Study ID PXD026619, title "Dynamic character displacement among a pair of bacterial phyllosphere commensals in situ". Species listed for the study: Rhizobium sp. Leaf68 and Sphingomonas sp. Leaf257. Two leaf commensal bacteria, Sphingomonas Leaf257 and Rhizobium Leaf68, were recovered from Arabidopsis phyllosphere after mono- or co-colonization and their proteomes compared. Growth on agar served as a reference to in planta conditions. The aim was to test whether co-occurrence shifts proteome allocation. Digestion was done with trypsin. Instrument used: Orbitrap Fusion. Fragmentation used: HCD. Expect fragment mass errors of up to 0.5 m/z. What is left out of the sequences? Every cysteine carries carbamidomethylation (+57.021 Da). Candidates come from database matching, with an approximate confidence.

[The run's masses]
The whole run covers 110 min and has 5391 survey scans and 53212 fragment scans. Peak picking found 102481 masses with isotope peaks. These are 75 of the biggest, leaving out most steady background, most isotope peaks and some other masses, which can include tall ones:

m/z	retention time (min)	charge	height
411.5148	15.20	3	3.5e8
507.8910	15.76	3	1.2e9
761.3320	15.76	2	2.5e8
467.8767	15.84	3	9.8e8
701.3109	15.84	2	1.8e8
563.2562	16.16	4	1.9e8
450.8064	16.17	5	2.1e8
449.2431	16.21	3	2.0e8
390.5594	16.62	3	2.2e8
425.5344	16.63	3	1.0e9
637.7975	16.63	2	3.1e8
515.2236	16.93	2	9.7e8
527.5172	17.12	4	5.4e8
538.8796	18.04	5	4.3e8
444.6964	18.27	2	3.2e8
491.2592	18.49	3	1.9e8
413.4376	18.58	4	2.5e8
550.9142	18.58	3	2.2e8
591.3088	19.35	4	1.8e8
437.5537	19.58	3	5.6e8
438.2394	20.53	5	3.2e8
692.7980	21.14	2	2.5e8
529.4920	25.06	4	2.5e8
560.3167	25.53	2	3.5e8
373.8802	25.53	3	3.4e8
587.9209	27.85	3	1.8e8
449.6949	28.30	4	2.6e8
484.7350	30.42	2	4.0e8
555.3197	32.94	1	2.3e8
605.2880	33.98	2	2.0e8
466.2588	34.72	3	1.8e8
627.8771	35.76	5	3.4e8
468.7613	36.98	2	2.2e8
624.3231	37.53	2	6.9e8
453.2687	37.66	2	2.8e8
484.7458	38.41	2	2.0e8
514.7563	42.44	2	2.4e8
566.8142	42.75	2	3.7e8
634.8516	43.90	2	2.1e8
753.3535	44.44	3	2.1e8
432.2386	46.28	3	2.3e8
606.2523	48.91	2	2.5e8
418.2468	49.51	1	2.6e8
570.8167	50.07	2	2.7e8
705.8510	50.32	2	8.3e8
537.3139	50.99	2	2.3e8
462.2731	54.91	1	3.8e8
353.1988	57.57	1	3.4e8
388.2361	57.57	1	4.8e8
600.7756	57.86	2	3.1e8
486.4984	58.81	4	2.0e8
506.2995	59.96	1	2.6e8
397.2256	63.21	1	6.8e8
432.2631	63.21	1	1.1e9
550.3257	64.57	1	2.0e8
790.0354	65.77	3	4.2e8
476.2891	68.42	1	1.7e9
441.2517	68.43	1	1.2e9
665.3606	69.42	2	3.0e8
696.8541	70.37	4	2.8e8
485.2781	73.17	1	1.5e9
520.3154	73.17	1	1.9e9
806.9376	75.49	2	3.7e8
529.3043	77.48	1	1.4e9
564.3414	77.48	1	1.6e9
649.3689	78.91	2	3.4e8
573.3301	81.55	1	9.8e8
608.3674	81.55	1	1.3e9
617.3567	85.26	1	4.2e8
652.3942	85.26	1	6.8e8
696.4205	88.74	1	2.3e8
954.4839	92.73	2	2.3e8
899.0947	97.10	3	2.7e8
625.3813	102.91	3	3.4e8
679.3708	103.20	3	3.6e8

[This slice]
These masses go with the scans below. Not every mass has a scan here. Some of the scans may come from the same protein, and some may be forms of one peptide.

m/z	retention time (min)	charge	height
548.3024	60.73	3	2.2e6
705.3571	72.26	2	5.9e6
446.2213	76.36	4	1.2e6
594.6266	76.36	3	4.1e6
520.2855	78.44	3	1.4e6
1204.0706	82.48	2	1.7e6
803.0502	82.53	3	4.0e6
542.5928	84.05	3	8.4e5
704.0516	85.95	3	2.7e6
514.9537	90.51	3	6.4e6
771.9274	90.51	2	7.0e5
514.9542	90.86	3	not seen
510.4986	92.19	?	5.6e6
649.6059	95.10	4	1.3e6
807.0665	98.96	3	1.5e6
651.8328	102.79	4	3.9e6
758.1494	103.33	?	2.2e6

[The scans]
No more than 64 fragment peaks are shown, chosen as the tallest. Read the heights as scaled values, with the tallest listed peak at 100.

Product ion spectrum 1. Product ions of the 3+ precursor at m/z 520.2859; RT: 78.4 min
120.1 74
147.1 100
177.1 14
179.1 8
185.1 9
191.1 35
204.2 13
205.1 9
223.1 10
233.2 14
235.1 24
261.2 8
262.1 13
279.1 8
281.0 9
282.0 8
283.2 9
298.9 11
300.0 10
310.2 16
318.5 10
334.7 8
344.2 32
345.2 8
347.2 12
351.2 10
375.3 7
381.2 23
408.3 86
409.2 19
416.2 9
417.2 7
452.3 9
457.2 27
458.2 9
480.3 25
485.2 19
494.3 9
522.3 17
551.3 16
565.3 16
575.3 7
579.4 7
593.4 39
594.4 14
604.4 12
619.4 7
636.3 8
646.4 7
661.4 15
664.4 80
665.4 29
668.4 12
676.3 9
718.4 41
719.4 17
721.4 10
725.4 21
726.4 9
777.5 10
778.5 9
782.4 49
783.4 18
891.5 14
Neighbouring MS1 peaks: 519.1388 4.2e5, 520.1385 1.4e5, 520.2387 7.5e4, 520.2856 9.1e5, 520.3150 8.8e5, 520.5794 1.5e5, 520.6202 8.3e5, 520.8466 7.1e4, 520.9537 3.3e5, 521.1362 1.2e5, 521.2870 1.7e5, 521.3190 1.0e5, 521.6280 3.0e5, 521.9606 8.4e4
Plausible peptides:
  ATHAVLALGGFLGM(ox)GK	confident
Protein: PRC-barrel domain-containing protein (N4G62_16265, A0ABU5LUI0, Sphingomonas sanguinis)
Identified fragments: 120.1: F immonium | 147.1: y_1+ | 191.1: b_4++ | 204.2: y_2+ | 261.2: y_5++ | 310.2: b_3+ | 334.7: y_6++ | 351.2: y_3+ | 381.2: b_4+ | 408.3: y_4+ | 409.2: y_4+ isotope | 452.3: a_5+ | 480.3: b_5+ | 565.3: a_6+ | 575.3: b_6-H2O+ | 593.4: b_6+ | 594.4: b_6+ isotope | 636.3: a_7+ | 646.4: b_7-H2O+ | 664.4: b_7+ | 665.4: b_7+ isotope | 668.4: y_6+ | 725.4: y_7+ | 726.4: y_7+ isotope | 777.5: b_8+ | 782.4: y_8+ | 783.4: y_8+ isotope | 891.5: b_10+

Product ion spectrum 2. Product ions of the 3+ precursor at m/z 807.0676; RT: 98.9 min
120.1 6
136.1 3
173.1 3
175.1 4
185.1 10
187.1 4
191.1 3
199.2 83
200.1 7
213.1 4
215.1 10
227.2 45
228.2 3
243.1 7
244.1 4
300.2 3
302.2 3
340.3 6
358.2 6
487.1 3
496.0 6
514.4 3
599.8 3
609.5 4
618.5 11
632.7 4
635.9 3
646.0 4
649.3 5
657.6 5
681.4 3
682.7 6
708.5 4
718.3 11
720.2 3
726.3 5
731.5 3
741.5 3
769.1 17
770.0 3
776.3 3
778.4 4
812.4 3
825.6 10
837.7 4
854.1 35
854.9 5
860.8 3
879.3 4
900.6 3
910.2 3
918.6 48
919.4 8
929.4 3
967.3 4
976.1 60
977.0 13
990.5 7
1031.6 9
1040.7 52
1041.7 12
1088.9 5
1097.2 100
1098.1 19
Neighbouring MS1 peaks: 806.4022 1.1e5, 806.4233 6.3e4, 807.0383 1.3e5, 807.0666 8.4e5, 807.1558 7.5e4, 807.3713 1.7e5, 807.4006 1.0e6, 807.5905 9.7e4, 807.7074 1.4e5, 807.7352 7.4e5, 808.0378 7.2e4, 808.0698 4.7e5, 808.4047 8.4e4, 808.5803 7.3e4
Plausible peptides:
  IILEDEGLTAEWRDELETMR	confident
Protein: a variant or close relative of Aromatic amino acid transaminase (N4G62_01650, A0ABU5LLC7, Sphingomonas sanguinis)
Identified fragments: 175.1: y_1+ | 199.2: a_2+ | 227.2: b_2+ | 340.3: b_3+ | 618.5: y_9++ | 649.3: y_5+ | 682.7: y_10++ | 718.3: y_11++ | 769.1: y_12++ | 778.4: y_6+ | 825.6: y_13++ | 854.1: y_14++ | 918.6: y_15++ | 976.1: y_16++ | 1031.6: y_17-H2O++ or y_8-H2O+ | 1040.7: y_17++ | 1097.2: y_18++

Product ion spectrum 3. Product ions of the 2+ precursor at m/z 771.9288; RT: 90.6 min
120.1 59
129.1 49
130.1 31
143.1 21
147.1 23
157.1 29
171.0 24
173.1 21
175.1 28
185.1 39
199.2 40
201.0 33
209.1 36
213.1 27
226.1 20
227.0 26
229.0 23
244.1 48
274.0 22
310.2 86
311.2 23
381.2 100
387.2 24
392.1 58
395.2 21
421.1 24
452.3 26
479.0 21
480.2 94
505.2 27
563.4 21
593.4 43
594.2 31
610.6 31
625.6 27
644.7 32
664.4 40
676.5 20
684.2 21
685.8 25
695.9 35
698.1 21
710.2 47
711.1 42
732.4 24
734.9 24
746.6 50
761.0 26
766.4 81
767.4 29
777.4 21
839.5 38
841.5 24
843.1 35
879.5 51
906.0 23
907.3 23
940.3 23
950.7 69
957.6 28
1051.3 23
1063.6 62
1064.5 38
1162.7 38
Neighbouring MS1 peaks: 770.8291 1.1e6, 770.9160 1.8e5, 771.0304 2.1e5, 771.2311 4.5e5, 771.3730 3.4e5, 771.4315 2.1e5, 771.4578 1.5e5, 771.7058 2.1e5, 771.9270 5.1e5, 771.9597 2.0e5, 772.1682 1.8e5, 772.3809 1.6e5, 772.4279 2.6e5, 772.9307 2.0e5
Compared with scan 1, the neutral mass is about 15.99 Da lighter. The peaks in common include that scan's b_3+, b_4+, b_5+, b_6+, b_7+, b_8+ and y_1+. Shifted by that mass: scan 1's y_4+ to 392.1, y_8+ to 766.4.
Plausible peptides:
  ATHAVLALGGFLGMGK	confident
Protein: PRC-barrel domain-containing protein (N4G62_16265, A0ABU5LUI0, Sphingomonas sanguinis)
Identified fragments: 120.1: F immonium | 129.1: y_1-H2O+ | 147.1: y_1+ | 173.1: b_2+ | 310.2: b_3+ | 381.2: b_4+ | 392.1: y_4+ | 452.3: a_5+ | 480.2: b_5+ | 593.4: b_6+ | 664.4: b_7+ | 685.8: y_14++ | 766.4: y_8+ | 767.4: y_8+ isotope | 777.4: b_8+ | 879.5: y_9+ | 950.7: y_10+ | 1063.6: y_11+ | 1064.5: y_11+ isotope | 1162.7: y_12+

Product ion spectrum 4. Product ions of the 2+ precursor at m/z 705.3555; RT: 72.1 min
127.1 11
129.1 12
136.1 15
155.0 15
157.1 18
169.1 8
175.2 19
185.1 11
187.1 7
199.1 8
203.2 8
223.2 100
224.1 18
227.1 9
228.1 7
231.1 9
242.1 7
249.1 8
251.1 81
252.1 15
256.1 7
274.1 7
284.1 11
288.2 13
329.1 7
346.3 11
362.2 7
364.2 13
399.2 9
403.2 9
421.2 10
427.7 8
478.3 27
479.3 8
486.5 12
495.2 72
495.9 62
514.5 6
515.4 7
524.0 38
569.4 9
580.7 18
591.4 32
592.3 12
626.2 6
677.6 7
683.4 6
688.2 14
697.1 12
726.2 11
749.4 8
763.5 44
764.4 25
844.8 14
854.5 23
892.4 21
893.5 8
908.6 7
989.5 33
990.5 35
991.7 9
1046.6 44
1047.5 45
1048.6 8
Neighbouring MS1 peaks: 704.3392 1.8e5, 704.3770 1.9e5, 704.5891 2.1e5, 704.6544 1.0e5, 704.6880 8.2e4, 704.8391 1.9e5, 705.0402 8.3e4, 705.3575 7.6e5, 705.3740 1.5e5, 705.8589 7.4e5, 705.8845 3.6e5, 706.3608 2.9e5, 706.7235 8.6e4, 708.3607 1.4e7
Plausible peptides:
  SYLGPEGDIGFVR	confident
Protein: Aromatic amino acid transaminase (N4G62_01650, A0ABU5LLC7, Sphingomonas sanguinis)
Identified fragments: 136.1: Y immonium | 157.1: y_1-H2O+ | 175.2: y_1+ | 223.2: a_2+ | 251.1: b_2+ | 274.1: y_2+ | 346.3: b_3-H2O+ | 364.2: b_3+ | 403.2: b_4-H2O+ | 421.2: b_4+ or y_3+ | 478.3: y_4+ | 479.3: y_4+ isotope | 495.2: y_9++ | 524.0: y_10++ | 591.4: y_5+ | 592.3: y_5+ isotope | 763.5: y_7+ | 764.4: y_7+ isotope | 892.4: y_8+ | 893.5: y_8+ isotope | 989.5: y_9+ or b_10+ | 1046.6: y_10+

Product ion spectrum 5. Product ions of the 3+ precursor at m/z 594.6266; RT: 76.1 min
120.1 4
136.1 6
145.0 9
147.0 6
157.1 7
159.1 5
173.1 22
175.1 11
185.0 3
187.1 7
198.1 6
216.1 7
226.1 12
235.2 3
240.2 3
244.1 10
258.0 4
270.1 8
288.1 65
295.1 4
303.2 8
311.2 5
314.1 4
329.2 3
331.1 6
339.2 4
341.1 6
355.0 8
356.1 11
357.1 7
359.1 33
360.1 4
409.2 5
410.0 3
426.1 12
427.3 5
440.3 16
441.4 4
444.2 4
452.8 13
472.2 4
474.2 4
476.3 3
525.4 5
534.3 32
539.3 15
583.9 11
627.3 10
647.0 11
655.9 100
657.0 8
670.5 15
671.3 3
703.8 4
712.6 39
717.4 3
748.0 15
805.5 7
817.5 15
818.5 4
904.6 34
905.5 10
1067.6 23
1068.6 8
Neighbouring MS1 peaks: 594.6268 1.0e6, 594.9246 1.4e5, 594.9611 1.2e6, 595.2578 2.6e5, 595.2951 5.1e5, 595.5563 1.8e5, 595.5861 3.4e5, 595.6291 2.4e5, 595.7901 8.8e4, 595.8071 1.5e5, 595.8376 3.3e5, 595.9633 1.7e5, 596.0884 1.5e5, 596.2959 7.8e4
Plausible peptides:
  DGDAIGSVYAFM(ox)VHKR	confident
Protein: PRC-barrel domain-containing protein (N4G62_16265, A0ABU5LUI0, Sphingomonas sanguinis)
Identified fragments: 120.1: F immonium | 136.1: Y immonium | 145.0: a_2+ | 157.1: y_1-H2O+ | 173.1: b_2+ | 175.1: y_1+ | 288.1: b_3+ | 303.2: y_2+ | 341.1: b_4-H2O+ | 359.1: b_4+ | 360.1: b_4+ isotope | 440.3: y_3+ | 441.4: y_3+ isotope | 444.2: a_5+ | 452.8: y_7++ | 472.2: b_5+ | 534.3: y_8++ | 539.3: y_4+ | 583.9: y_9++ | 627.3: y_10++ | 647.0: y_11-H2O++ | 655.9: y_11++ | 712.6: y_12++ | 748.0: y_13++ | 805.5: y_14++ | 904.6: y_7+ | 905.5: y_7+ isotope | 1067.6: y_8+ | 1068.6: y_8+ isotope

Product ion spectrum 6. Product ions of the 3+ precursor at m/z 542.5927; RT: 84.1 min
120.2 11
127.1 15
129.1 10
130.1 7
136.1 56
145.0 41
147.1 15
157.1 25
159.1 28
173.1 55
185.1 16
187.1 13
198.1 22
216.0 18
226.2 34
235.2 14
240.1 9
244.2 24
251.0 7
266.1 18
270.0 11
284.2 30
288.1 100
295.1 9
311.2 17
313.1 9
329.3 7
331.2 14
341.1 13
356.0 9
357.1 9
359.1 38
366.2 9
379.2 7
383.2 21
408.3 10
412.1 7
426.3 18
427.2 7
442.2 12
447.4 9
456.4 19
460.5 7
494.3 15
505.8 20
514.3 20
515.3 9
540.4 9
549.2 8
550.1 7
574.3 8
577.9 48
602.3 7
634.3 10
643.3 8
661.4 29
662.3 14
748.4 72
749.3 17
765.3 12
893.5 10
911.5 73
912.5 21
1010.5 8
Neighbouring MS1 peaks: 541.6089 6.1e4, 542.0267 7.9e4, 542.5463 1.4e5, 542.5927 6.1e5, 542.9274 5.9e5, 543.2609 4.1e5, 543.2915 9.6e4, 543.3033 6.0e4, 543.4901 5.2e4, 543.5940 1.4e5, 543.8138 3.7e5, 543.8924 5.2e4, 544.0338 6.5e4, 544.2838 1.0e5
Against scan 5, the neutral mass is about 156.10 Da lighter. Recurring here: scan 5's b_2+, b_3+ and b_4+. Shifted by that mass: scan 5's y_2+ to 147.1 (y_1+ here), y_3+ to 284.2 (y_2+ here), y_4+ to 383.2 (y_3+ here), y_7+ to 748.4 (y_6+ here), y_8+ to 911.5 (y_7+ here).
Plausible peptides:
  DGDAIGSVYAFM(ox)VHK	confident
Protein: PRC-barrel domain-containing protein (N4G62_16265, A0ABU5LUI0, Sphingomonas sanguinis)
Identified fragments: 120.2: F immonium | 129.1: y_1-H2O+ | 136.1: Y immonium | 145.0: a_2+ | 147.1: y_1+ | 173.1: b_2+ | 266.1: y_2-H2O+ or y_4++ | 270.0: b_3-H2O+ | 284.2: y_2+ | 288.1: b_3+ | 341.1: b_4-H2O+ | 359.1: b_4+ | 366.2: y_3-NH3+ | 383.2: y_3+ | 456.4: y_7++ | 505.8: y_8++ | 549.2: y_9++ or b_11++ | 577.9: y_10++ | 634.3: y_11++ | 748.4: y_6+ | 749.3: y_6+ isotope | 911.5: y_7+ | 912.5: y_7+ isotope | 1010.5: y_8+

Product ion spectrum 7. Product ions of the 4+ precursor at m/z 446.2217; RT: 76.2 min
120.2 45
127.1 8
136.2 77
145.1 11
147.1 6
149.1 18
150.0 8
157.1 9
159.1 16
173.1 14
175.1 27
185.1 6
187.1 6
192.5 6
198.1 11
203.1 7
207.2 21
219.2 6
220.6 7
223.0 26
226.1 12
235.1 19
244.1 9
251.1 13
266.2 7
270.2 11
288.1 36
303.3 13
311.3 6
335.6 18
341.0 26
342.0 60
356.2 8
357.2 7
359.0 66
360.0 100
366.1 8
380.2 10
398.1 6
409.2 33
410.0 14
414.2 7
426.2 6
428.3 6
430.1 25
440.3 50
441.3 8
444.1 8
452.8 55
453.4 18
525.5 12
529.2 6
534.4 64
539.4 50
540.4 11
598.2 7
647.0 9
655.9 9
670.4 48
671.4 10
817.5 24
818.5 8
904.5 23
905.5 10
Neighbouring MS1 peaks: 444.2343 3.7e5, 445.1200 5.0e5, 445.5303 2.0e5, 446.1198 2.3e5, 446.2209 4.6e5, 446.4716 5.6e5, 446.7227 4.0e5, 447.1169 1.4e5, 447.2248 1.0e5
The same neutral mass as scan 5, at another charge and at about the same time. The peaks in common include scan 5's y_1+, y_2+, y_3+, y_4+, y_7+, y_7++, y_8++ and y_11++.
Plausible peptides:
  DGDAIGSVYAFM(ox)VHKR	confident
Protein: PRC-barrel domain-containing protein (N4G62_16265, A0ABU5LUI0, Sphingomonas sanguinis)
Identified fragments: 120.2: F immonium | 136.2: Y immonium | 145.1: a_2+ | 157.1: y_1-H2O+ | 173.1: b_2+ | 175.1: y_1+ | 220.6: y_3++ | 270.2: y_4++ or b_3-H2O+ | 288.1: b_3+ | 303.3: y_2+ | 359.0: b_4+ | 440.3: y_3+ | 441.3: y_3+ isotope | 452.8: y_7++ | 529.2: b_6+ | 534.4: y_8++ | 539.4: y_4+ | 540.4: y_4+ isotope | 598.2: b_7-H2O+ | 647.0: y_11-H2O++ | 655.9: y_11++ | 904.5: y_7+ | 905.5: y_7+ isotope

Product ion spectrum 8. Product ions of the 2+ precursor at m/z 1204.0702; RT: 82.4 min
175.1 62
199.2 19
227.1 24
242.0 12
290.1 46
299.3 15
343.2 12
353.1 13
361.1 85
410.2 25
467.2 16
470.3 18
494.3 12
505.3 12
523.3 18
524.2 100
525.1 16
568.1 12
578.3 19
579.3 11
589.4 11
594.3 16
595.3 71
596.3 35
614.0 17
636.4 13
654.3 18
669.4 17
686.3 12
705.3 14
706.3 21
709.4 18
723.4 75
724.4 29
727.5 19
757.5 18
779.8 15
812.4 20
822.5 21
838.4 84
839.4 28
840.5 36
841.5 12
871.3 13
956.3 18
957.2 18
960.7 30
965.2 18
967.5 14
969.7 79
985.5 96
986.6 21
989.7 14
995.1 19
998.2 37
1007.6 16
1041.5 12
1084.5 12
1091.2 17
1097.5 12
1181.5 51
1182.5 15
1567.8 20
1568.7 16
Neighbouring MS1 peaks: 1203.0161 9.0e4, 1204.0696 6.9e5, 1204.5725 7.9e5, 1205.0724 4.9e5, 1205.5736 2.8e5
Plausible peptides:
  LLEGGPSWSNNAPVFDQAYADR	confident
Protein: PRC-barrel domain-containing protein (N4G62_16265, A0ABU5LUI0, Sphingomonas sanguinis)
Identified fragments: 175.1: y_1+ | 199.2: a_2+ | 227.1: b_2+ | 290.1: y_2+ | 343.2: y_3-H2O+ | 361.1: y_3+ | 470.3: b_5+ | 524.2: y_4+ | 525.1: y_4+ isotope | 595.3: y_5+ | 596.3: y_5+ isotope | 636.4: b_7-H2O+ | 654.3: b_7+ | 705.3: y_6-H2O+ | 706.3: y_6-NH3+ | 723.4: y_6+ | 724.4: y_6+ isotope | 812.4: a_8+ | 822.5: b_8-H2O+ | 838.4: y_7+ | 839.4: y_7+ isotope | 840.5: b_8+ | 841.5: b_8+ isotope | 967.5: y_8-H2O+ | 969.7: y_17++ | 985.5: y_8+ | 986.6: y_8+ isotope | 998.2: y_18++ | 1041.5: b_10+ | 1084.5: y_9+ | 1091.2: y_20++ | 1181.5: y_10+ | 1182.5: y_10+ isotope | 1567.8: y_14+ | 1568.7: y_14+ isotope

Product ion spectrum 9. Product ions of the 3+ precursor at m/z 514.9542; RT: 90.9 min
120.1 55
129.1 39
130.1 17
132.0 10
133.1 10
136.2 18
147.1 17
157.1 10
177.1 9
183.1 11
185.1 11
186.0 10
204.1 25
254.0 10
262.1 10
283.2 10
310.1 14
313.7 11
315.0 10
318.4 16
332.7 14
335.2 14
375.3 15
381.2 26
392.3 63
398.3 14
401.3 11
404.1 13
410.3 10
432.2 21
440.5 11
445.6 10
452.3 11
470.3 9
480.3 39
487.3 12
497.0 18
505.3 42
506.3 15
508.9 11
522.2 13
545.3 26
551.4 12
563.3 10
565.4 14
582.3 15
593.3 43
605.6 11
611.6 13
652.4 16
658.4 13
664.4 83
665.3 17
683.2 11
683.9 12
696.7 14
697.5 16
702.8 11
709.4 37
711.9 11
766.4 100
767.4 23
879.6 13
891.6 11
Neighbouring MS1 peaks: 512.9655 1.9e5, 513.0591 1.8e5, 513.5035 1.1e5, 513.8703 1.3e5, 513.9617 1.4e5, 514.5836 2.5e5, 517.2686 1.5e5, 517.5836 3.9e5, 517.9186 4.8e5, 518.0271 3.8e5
The same neutral mass as scan 3, in a different charge state and at about the same time. The peaks in common include scan 3's b_4+, b_5+, b_6+, b_7+, y_1+, y_4+, y_8+ and y_9+.
Plausible peptides:
  ATHAVLALGGFLGMGK	confident
Protein: PRC-barrel domain-containing protein (N4G62_16265, A0ABU5LUI0, Sphingomonas sanguinis)
Identified fragments: 120.1: F immonium | 129.1: y_1-H2O+ | 147.1: y_1+ | 204.1: y_2+ | 310.1: b_3+ | 332.7: b_7++ | 335.2: y_3+ | 381.2: b_4+ | 392.3: y_4+ | 440.5: y_9++ | 480.3: b_5+ | 487.3: y_5-H2O+ | 505.3: y_5+ | 506.3: y_5+ isotope | 565.4: a_6+ | 593.3: b_6+ | 652.4: y_6+ | 664.4: b_7+ | 665.3: b_7+ isotope | 709.4: y_7+ | 766.4: y_8+ | 767.4: y_8+ isotope | 879.6: y_9+ | 891.6: b_10+

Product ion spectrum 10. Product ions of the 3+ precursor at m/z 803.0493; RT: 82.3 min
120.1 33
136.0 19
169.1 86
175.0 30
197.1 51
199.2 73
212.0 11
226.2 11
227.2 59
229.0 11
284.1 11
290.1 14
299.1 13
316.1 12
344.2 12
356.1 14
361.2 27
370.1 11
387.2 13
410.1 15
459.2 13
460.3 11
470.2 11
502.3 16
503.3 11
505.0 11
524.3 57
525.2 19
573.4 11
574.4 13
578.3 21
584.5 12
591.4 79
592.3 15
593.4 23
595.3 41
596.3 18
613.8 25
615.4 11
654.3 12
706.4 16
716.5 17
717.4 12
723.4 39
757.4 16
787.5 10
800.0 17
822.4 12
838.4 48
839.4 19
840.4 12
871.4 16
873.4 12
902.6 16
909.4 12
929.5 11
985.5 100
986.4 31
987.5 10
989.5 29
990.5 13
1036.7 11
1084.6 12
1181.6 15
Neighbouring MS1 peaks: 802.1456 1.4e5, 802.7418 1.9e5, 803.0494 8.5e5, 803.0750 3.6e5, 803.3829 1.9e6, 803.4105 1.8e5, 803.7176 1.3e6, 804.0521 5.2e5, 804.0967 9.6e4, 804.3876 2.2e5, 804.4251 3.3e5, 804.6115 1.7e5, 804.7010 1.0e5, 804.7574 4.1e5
The same neutral mass as scan 8, in a different charge state and at about the same time. The peaks in common include scan 8's y_3+, y_4+, y_5+, y_6+, y_7+, y_8+, y_9+ and y_10+.
Plausible peptides:
  LLEGGPSWSNNAPVFDQAYADR	confident
Protein: PRC-barrel domain-containing protein (N4G62_16265, A0ABU5LUI0, Sphingomonas sanguinis)
Identified fragments: 120.1: F immonium | 136.0: Y immonium | 175.0: y_1+ | 199.2: a_2+ | 227.2: b_2+ | 290.1: y_2+ | 356.1: b_3+ | 361.2: y_3+ | 470.2: b_5+ | 524.3: y_4+ | 525.2: y_4+ isotope | 578.3: b_11++ or y_5-NH3+ | 591.4: y_10++ | 595.3: y_5+ | 596.3: y_5+ isotope | 613.8: b_12++ | 706.4: y_6-NH3+ | 723.4: y_6+ | 822.4: b_8-H2O+ | 838.4: y_7+ | 839.4: y_7+ isotope | 909.4: b_9-H2O+ | 985.5: y_8+ | 986.4: y_8+ isotope | 1084.6: y_9+ | 1181.6: y_10+

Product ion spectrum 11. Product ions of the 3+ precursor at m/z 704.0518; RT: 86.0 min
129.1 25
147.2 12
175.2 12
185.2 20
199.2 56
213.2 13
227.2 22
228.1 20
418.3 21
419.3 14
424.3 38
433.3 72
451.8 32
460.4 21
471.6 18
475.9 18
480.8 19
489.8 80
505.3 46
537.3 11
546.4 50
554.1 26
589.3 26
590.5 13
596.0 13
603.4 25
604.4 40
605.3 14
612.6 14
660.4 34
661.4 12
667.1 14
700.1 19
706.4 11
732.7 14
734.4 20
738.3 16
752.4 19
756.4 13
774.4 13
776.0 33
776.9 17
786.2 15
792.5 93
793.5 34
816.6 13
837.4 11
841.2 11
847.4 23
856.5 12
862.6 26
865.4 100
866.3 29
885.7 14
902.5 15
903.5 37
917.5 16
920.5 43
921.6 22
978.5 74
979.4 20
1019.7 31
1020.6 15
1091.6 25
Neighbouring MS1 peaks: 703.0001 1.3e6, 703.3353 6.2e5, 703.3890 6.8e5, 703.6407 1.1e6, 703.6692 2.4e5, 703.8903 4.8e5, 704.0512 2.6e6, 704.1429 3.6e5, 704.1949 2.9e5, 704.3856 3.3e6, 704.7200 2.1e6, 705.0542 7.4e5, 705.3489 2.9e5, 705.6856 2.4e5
Plausible peptides:
  AEHDTPTLILVQSTVSGTLK	confident
Protein: PRC-barrel domain-containing protein (N4G62_16265, A0ABU5LUI0, Sphingomonas sanguinis)
Identified fragments: 129.1: y_1-H2O+ | 147.2: y_1+ | 227.2: b_4++ | 418.3: y_4+ | 433.3: b_8++ | 489.8: b_9++ | 505.3: y_5+ | 546.4: b_10++ | 554.1: b_5+ | 596.0: b_11++ | 604.4: y_6+ | 605.3: y_6+ isotope | 734.4: b_7-H2O+ | 752.4: b_7+ | 774.4: y_8-H2O+ | 792.5: y_8+ | 793.5: y_8+ isotope | 847.4: b_8-H2O+ or b_16++ | 865.4: b_8+ | 866.3: b_8+ isotope | 902.5: y_9-H2O+ | 903.5: y_9-NH3+ | 920.5: y_9+ | 921.6: y_9+ isotope | 978.5: b_9+ | 979.4: b_9+ isotope | 1019.7: y_10+ | 1020.6: y_10+ isotope | 1091.6: b_10+

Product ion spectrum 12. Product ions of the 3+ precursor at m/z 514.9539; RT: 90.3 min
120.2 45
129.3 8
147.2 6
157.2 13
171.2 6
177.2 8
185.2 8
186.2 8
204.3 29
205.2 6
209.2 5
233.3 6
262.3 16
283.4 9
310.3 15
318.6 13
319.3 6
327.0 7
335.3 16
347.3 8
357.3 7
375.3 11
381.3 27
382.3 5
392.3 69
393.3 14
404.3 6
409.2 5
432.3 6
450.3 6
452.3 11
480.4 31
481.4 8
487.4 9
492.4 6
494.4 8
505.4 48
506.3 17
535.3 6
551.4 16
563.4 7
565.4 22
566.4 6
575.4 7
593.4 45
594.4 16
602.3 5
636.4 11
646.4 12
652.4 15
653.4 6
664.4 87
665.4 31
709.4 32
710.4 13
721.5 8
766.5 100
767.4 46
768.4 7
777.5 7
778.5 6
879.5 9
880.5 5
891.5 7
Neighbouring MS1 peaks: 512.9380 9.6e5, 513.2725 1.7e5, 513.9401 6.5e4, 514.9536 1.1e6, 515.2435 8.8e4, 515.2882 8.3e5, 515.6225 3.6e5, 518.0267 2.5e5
The same precursor as scan 9. The peaks in common include scan 9's y_2+, y_3+, y_4+, y_5+, y_6+, y_7+, y_8+ and y_9+.
Plausible peptides:
  ATHAVLALGGFLGMGK	confident
Protein: PRC-barrel domain-containing protein (N4G62_16265, A0ABU5LUI0, Sphingomonas sanguinis)
Identified fragments: 120.2: F immonium | 129.3: y_1-H2O+ | 147.2: y_1+ | 186.2: y_2-H2O+ | 204.3: y_2+ | 310.3: b_3+ | 335.3: y_3+ | 381.3: b_4+ | 382.3: b_4+ isotope | 392.3: y_4+ | 393.3: y_4+ isotope | 452.3: a_5+ | 480.4: b_5+ | 481.4: b_5+ isotope | 487.4: y_5-H2O+ | 505.4: y_5+ | 506.3: y_5+ isotope | 575.4: b_6-H2O+ | 593.4: b_6+ | 594.4: b_6+ isotope | 636.4: a_7+ | 646.4: b_7-H2O+ | 652.4: y_6+ | 653.4: y_6+ isotope | 664.4: b_7+ | 665.4: b_7+ isotope | 709.4: y_7+ | 710.4: y_7+ isotope | 766.5: y_8+ | 767.4: y_8+ isotope | 777.5: b_8+ | 879.5: y_9+ | 880.5: y_9+ isotope | 891.5: b_10+

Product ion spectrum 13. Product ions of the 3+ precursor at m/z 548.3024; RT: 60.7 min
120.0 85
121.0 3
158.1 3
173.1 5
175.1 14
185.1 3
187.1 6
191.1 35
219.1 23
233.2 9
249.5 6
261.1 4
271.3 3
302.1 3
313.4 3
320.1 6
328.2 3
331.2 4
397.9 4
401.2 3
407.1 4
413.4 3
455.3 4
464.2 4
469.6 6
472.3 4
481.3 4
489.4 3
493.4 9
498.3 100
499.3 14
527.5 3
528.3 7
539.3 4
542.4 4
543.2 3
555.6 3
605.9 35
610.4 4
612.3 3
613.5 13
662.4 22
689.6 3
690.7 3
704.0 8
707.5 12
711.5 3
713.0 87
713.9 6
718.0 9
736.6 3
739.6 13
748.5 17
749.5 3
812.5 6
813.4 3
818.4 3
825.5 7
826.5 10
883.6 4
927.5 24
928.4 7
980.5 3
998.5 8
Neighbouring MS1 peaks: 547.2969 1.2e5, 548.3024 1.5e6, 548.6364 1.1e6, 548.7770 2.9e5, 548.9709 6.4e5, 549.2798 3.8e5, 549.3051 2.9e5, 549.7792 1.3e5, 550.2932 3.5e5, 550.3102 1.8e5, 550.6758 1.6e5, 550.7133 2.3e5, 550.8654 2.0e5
Plausible peptides:
  FATLTRQPDDPLLR	confident
Protein: Aromatic amino acid transaminase (N4G62_01650, A0ABU5LLC7, Sphingomonas sanguinis)
Identified fragments: 120.0: F immonium | 158.1: y_1-NH3+ | 175.1: y_1+ | 191.1: a_2+ | 219.1: b_2+ | 302.1: b_3-H2O+ | 320.1: b_3+ | 413.4: y_7++ | 481.3: y_4-NH3+ | 493.4: y_13-H2O+++ | 498.3: y_4+ | 499.3: y_4+ isotope | 605.9: y_10++ | 613.5: y_5+ | 662.4: y_11++ or a_6+ | 704.0: y_12-H2O++ | 713.0: y_12++ | 739.6: y_13-H2O++ | 748.5: y_13++ | 818.4: b_7+ | 825.5: y_7+

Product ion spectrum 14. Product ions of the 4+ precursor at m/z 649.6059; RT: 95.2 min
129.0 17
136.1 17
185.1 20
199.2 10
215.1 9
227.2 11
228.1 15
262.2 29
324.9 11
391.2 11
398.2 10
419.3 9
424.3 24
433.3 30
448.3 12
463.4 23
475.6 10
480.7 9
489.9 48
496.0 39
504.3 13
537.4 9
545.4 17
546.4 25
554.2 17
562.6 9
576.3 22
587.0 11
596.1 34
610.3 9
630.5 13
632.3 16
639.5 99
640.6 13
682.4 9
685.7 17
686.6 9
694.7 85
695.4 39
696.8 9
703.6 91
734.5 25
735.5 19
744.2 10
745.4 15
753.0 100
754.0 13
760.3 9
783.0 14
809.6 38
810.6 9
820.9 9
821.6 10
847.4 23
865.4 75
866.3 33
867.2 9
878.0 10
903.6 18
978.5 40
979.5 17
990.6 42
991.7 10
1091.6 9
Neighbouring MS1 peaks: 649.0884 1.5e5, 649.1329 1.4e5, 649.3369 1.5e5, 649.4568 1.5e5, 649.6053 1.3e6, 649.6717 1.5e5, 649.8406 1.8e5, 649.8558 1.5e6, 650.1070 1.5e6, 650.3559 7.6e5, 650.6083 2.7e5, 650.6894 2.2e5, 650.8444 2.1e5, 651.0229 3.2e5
Relative to scan 11, this peptide measures about 485.26 Da heavier. Shared peaks include scan 11's b_4++, b_5+, b_8+, b_8++, b_9+, b_9++, b_10+ and b_10++. Shifted by that mass: scan 11's y_1+ to 632.3 (y_5+ here), y_4+ to 903.6 (y_8+ here), y_5+ to 990.6 (y_9+ here).
Plausible peptides:
  AEHDTPTLILVQSTVSGTLKLESR	confident
Protein: PRC-barrel domain-containing protein (N4G62_16265, A0ABU5LUI0, Sphingomonas sanguinis)
Identified fragments: 227.2: b_4++ | 262.2: y_2+ | 391.2: y_3+ | 433.3: b_8++ | 489.9: b_9++ | 496.0: y_9++ | 504.3: y_4+ | 545.4: y_10++ | 546.4: b_10++ | 554.2: b_5+ | 596.1: b_11++ or y_11++ | 632.3: y_5+ | 639.5: y_12++ | 703.6: y_13++ or b_13++ | 745.4: y_6+ | 753.0: y_14++ | 809.6: y_15++ | 847.4: b_8-H2O+ or b_16++ | 865.4: b_8+ | 866.3: b_8+ isotope | 903.6: y_8+ | 978.5: b_9+ | 979.5: b_9+ isotope | 990.6: y_9+ | 991.7: y_9+ isotope | 1091.6: b_10+

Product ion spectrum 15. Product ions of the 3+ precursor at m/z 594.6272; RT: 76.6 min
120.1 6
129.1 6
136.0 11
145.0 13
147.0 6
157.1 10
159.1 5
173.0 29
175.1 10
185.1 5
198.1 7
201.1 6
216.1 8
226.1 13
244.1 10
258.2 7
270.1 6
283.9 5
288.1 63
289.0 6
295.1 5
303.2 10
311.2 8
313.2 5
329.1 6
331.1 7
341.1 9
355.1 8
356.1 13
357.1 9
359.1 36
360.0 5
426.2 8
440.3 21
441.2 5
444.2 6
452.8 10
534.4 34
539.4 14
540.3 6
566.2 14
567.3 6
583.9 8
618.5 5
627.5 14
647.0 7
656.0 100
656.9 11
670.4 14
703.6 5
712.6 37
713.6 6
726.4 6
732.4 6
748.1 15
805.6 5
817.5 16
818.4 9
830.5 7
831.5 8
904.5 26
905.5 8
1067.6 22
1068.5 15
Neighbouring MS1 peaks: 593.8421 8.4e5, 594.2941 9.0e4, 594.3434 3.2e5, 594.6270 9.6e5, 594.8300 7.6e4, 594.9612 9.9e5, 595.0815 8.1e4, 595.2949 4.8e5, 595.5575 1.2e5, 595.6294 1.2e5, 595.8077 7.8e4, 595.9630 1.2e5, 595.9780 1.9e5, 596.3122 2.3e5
Same precursor as scan 5. Recurring here: that scan's y_8+, y_8++, y_9++, y_10++, y_11++, y_12++, y_13++ and y_14++.
Plausible peptides:
  DGDAIGSVYAFM(ox)VHKR	confident
Protein: PRC-barrel domain-containing protein (N4G62_16265, A0ABU5LUI0, Sphingomonas sanguinis)
Identified fragments: 120.1: F immonium | 136.0: Y immonium | 145.0: a_2+ | 157.1: y_1-H2O+ | 173.0: b_2+ | 175.1: y_1+ | 288.1: b_3+ | 303.2: y_2+ | 331.1: a_4+ | 341.1: b_4-H2O+ | 359.1: b_4+ | 360.0: b_4+ isotope | 440.3: y_3+ | 441.2: y_3+ isotope | 452.8: y_7++ | 534.4: y_8++ | 539.4: y_4+ | 540.3: y_4+ isotope | 583.9: y_9++ | 627.5: y_10++ | 656.0: y_11++ | 712.6: y_12++ | 748.1: y_13++ | 805.6: y_14++ | 904.5: y_7+ | 905.5: y_7+ isotope | 1067.6: y_8+ | 1068.5: y_8+ isotope

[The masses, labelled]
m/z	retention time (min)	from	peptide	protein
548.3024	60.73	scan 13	FATLTRQPDDPLLR	Aromatic amino acid transaminase (A0ABU5LLC7)
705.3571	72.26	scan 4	SYLGPEGDIGFVR	Aromatic amino acid transaminase (A0ABU5LLC7)
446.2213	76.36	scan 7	DGDAIGSVYAFM(ox)VHKR	PRC-barrel domain-containing protein (A0ABU5LUI0)
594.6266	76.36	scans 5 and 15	DGDAIGSVYAFM(ox)VHKR	PRC-barrel domain-containing protein (A0ABU5LUI0)
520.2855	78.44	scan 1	ATHAVLALGGFLGM(ox)GK	PRC-barrel domain-containing protein (A0ABU5LUI0)
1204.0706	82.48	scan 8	LLEGGPSWSNNAPVFDQAYADR	PRC-barrel domain-containing protein (A0ABU5LUI0)
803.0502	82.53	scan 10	LLEGGPSWSNNAPVFDQAYADR	PRC-barrel domain-containing protein (A0ABU5LUI0)
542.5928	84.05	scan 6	DGDAIGSVYAFM(ox)VHK	PRC-barrel domain-containing protein (A0ABU5LUI0)
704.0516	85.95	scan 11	AEHDTPTLILVQSTVSGTLK	PRC-barrel domain-containing protein (A0ABU5LUI0)
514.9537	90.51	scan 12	ATHAVLALGGFLGMGK	PRC-barrel domain-containing protein (A0ABU5LUI0)
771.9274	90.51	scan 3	ATHAVLALGGFLGMGK	PRC-barrel domain-containing protein (A0ABU5LUI0)
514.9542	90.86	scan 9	ATHAVLALGGFLGMGK	PRC-barrel domain-containing protein (A0ABU5LUI0)
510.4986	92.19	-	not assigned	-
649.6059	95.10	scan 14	AEHDTPTLILVQSTVSGTLKLESR	PRC-barrel domain-containing protein (A0ABU5LUI0)
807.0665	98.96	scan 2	IILEDEGLTAEWRDELETMR	a variant or close relative of Aromatic amino acid transaminase (A0ABU5LLC7)
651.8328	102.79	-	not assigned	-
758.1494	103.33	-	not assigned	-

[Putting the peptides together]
- Scans 1, 3, 5, 6, 7, 8, 9, 10, 11, 12, 14 and 15: 6 peptides of PRC-barrel domain-containing protein (N4G62_16265, A0ABU5LUI0, Sphingomonas sanguinis). These scans cover residues 2-41, 45-60 and 87-108 of its 123 residues.
- Scans 2, 4 and 13: 3 peptides of Aromatic amino acid transaminase (N4G62_01650, A0ABU5LLC7, Sphingomonas sanguinis) or of its close relatives.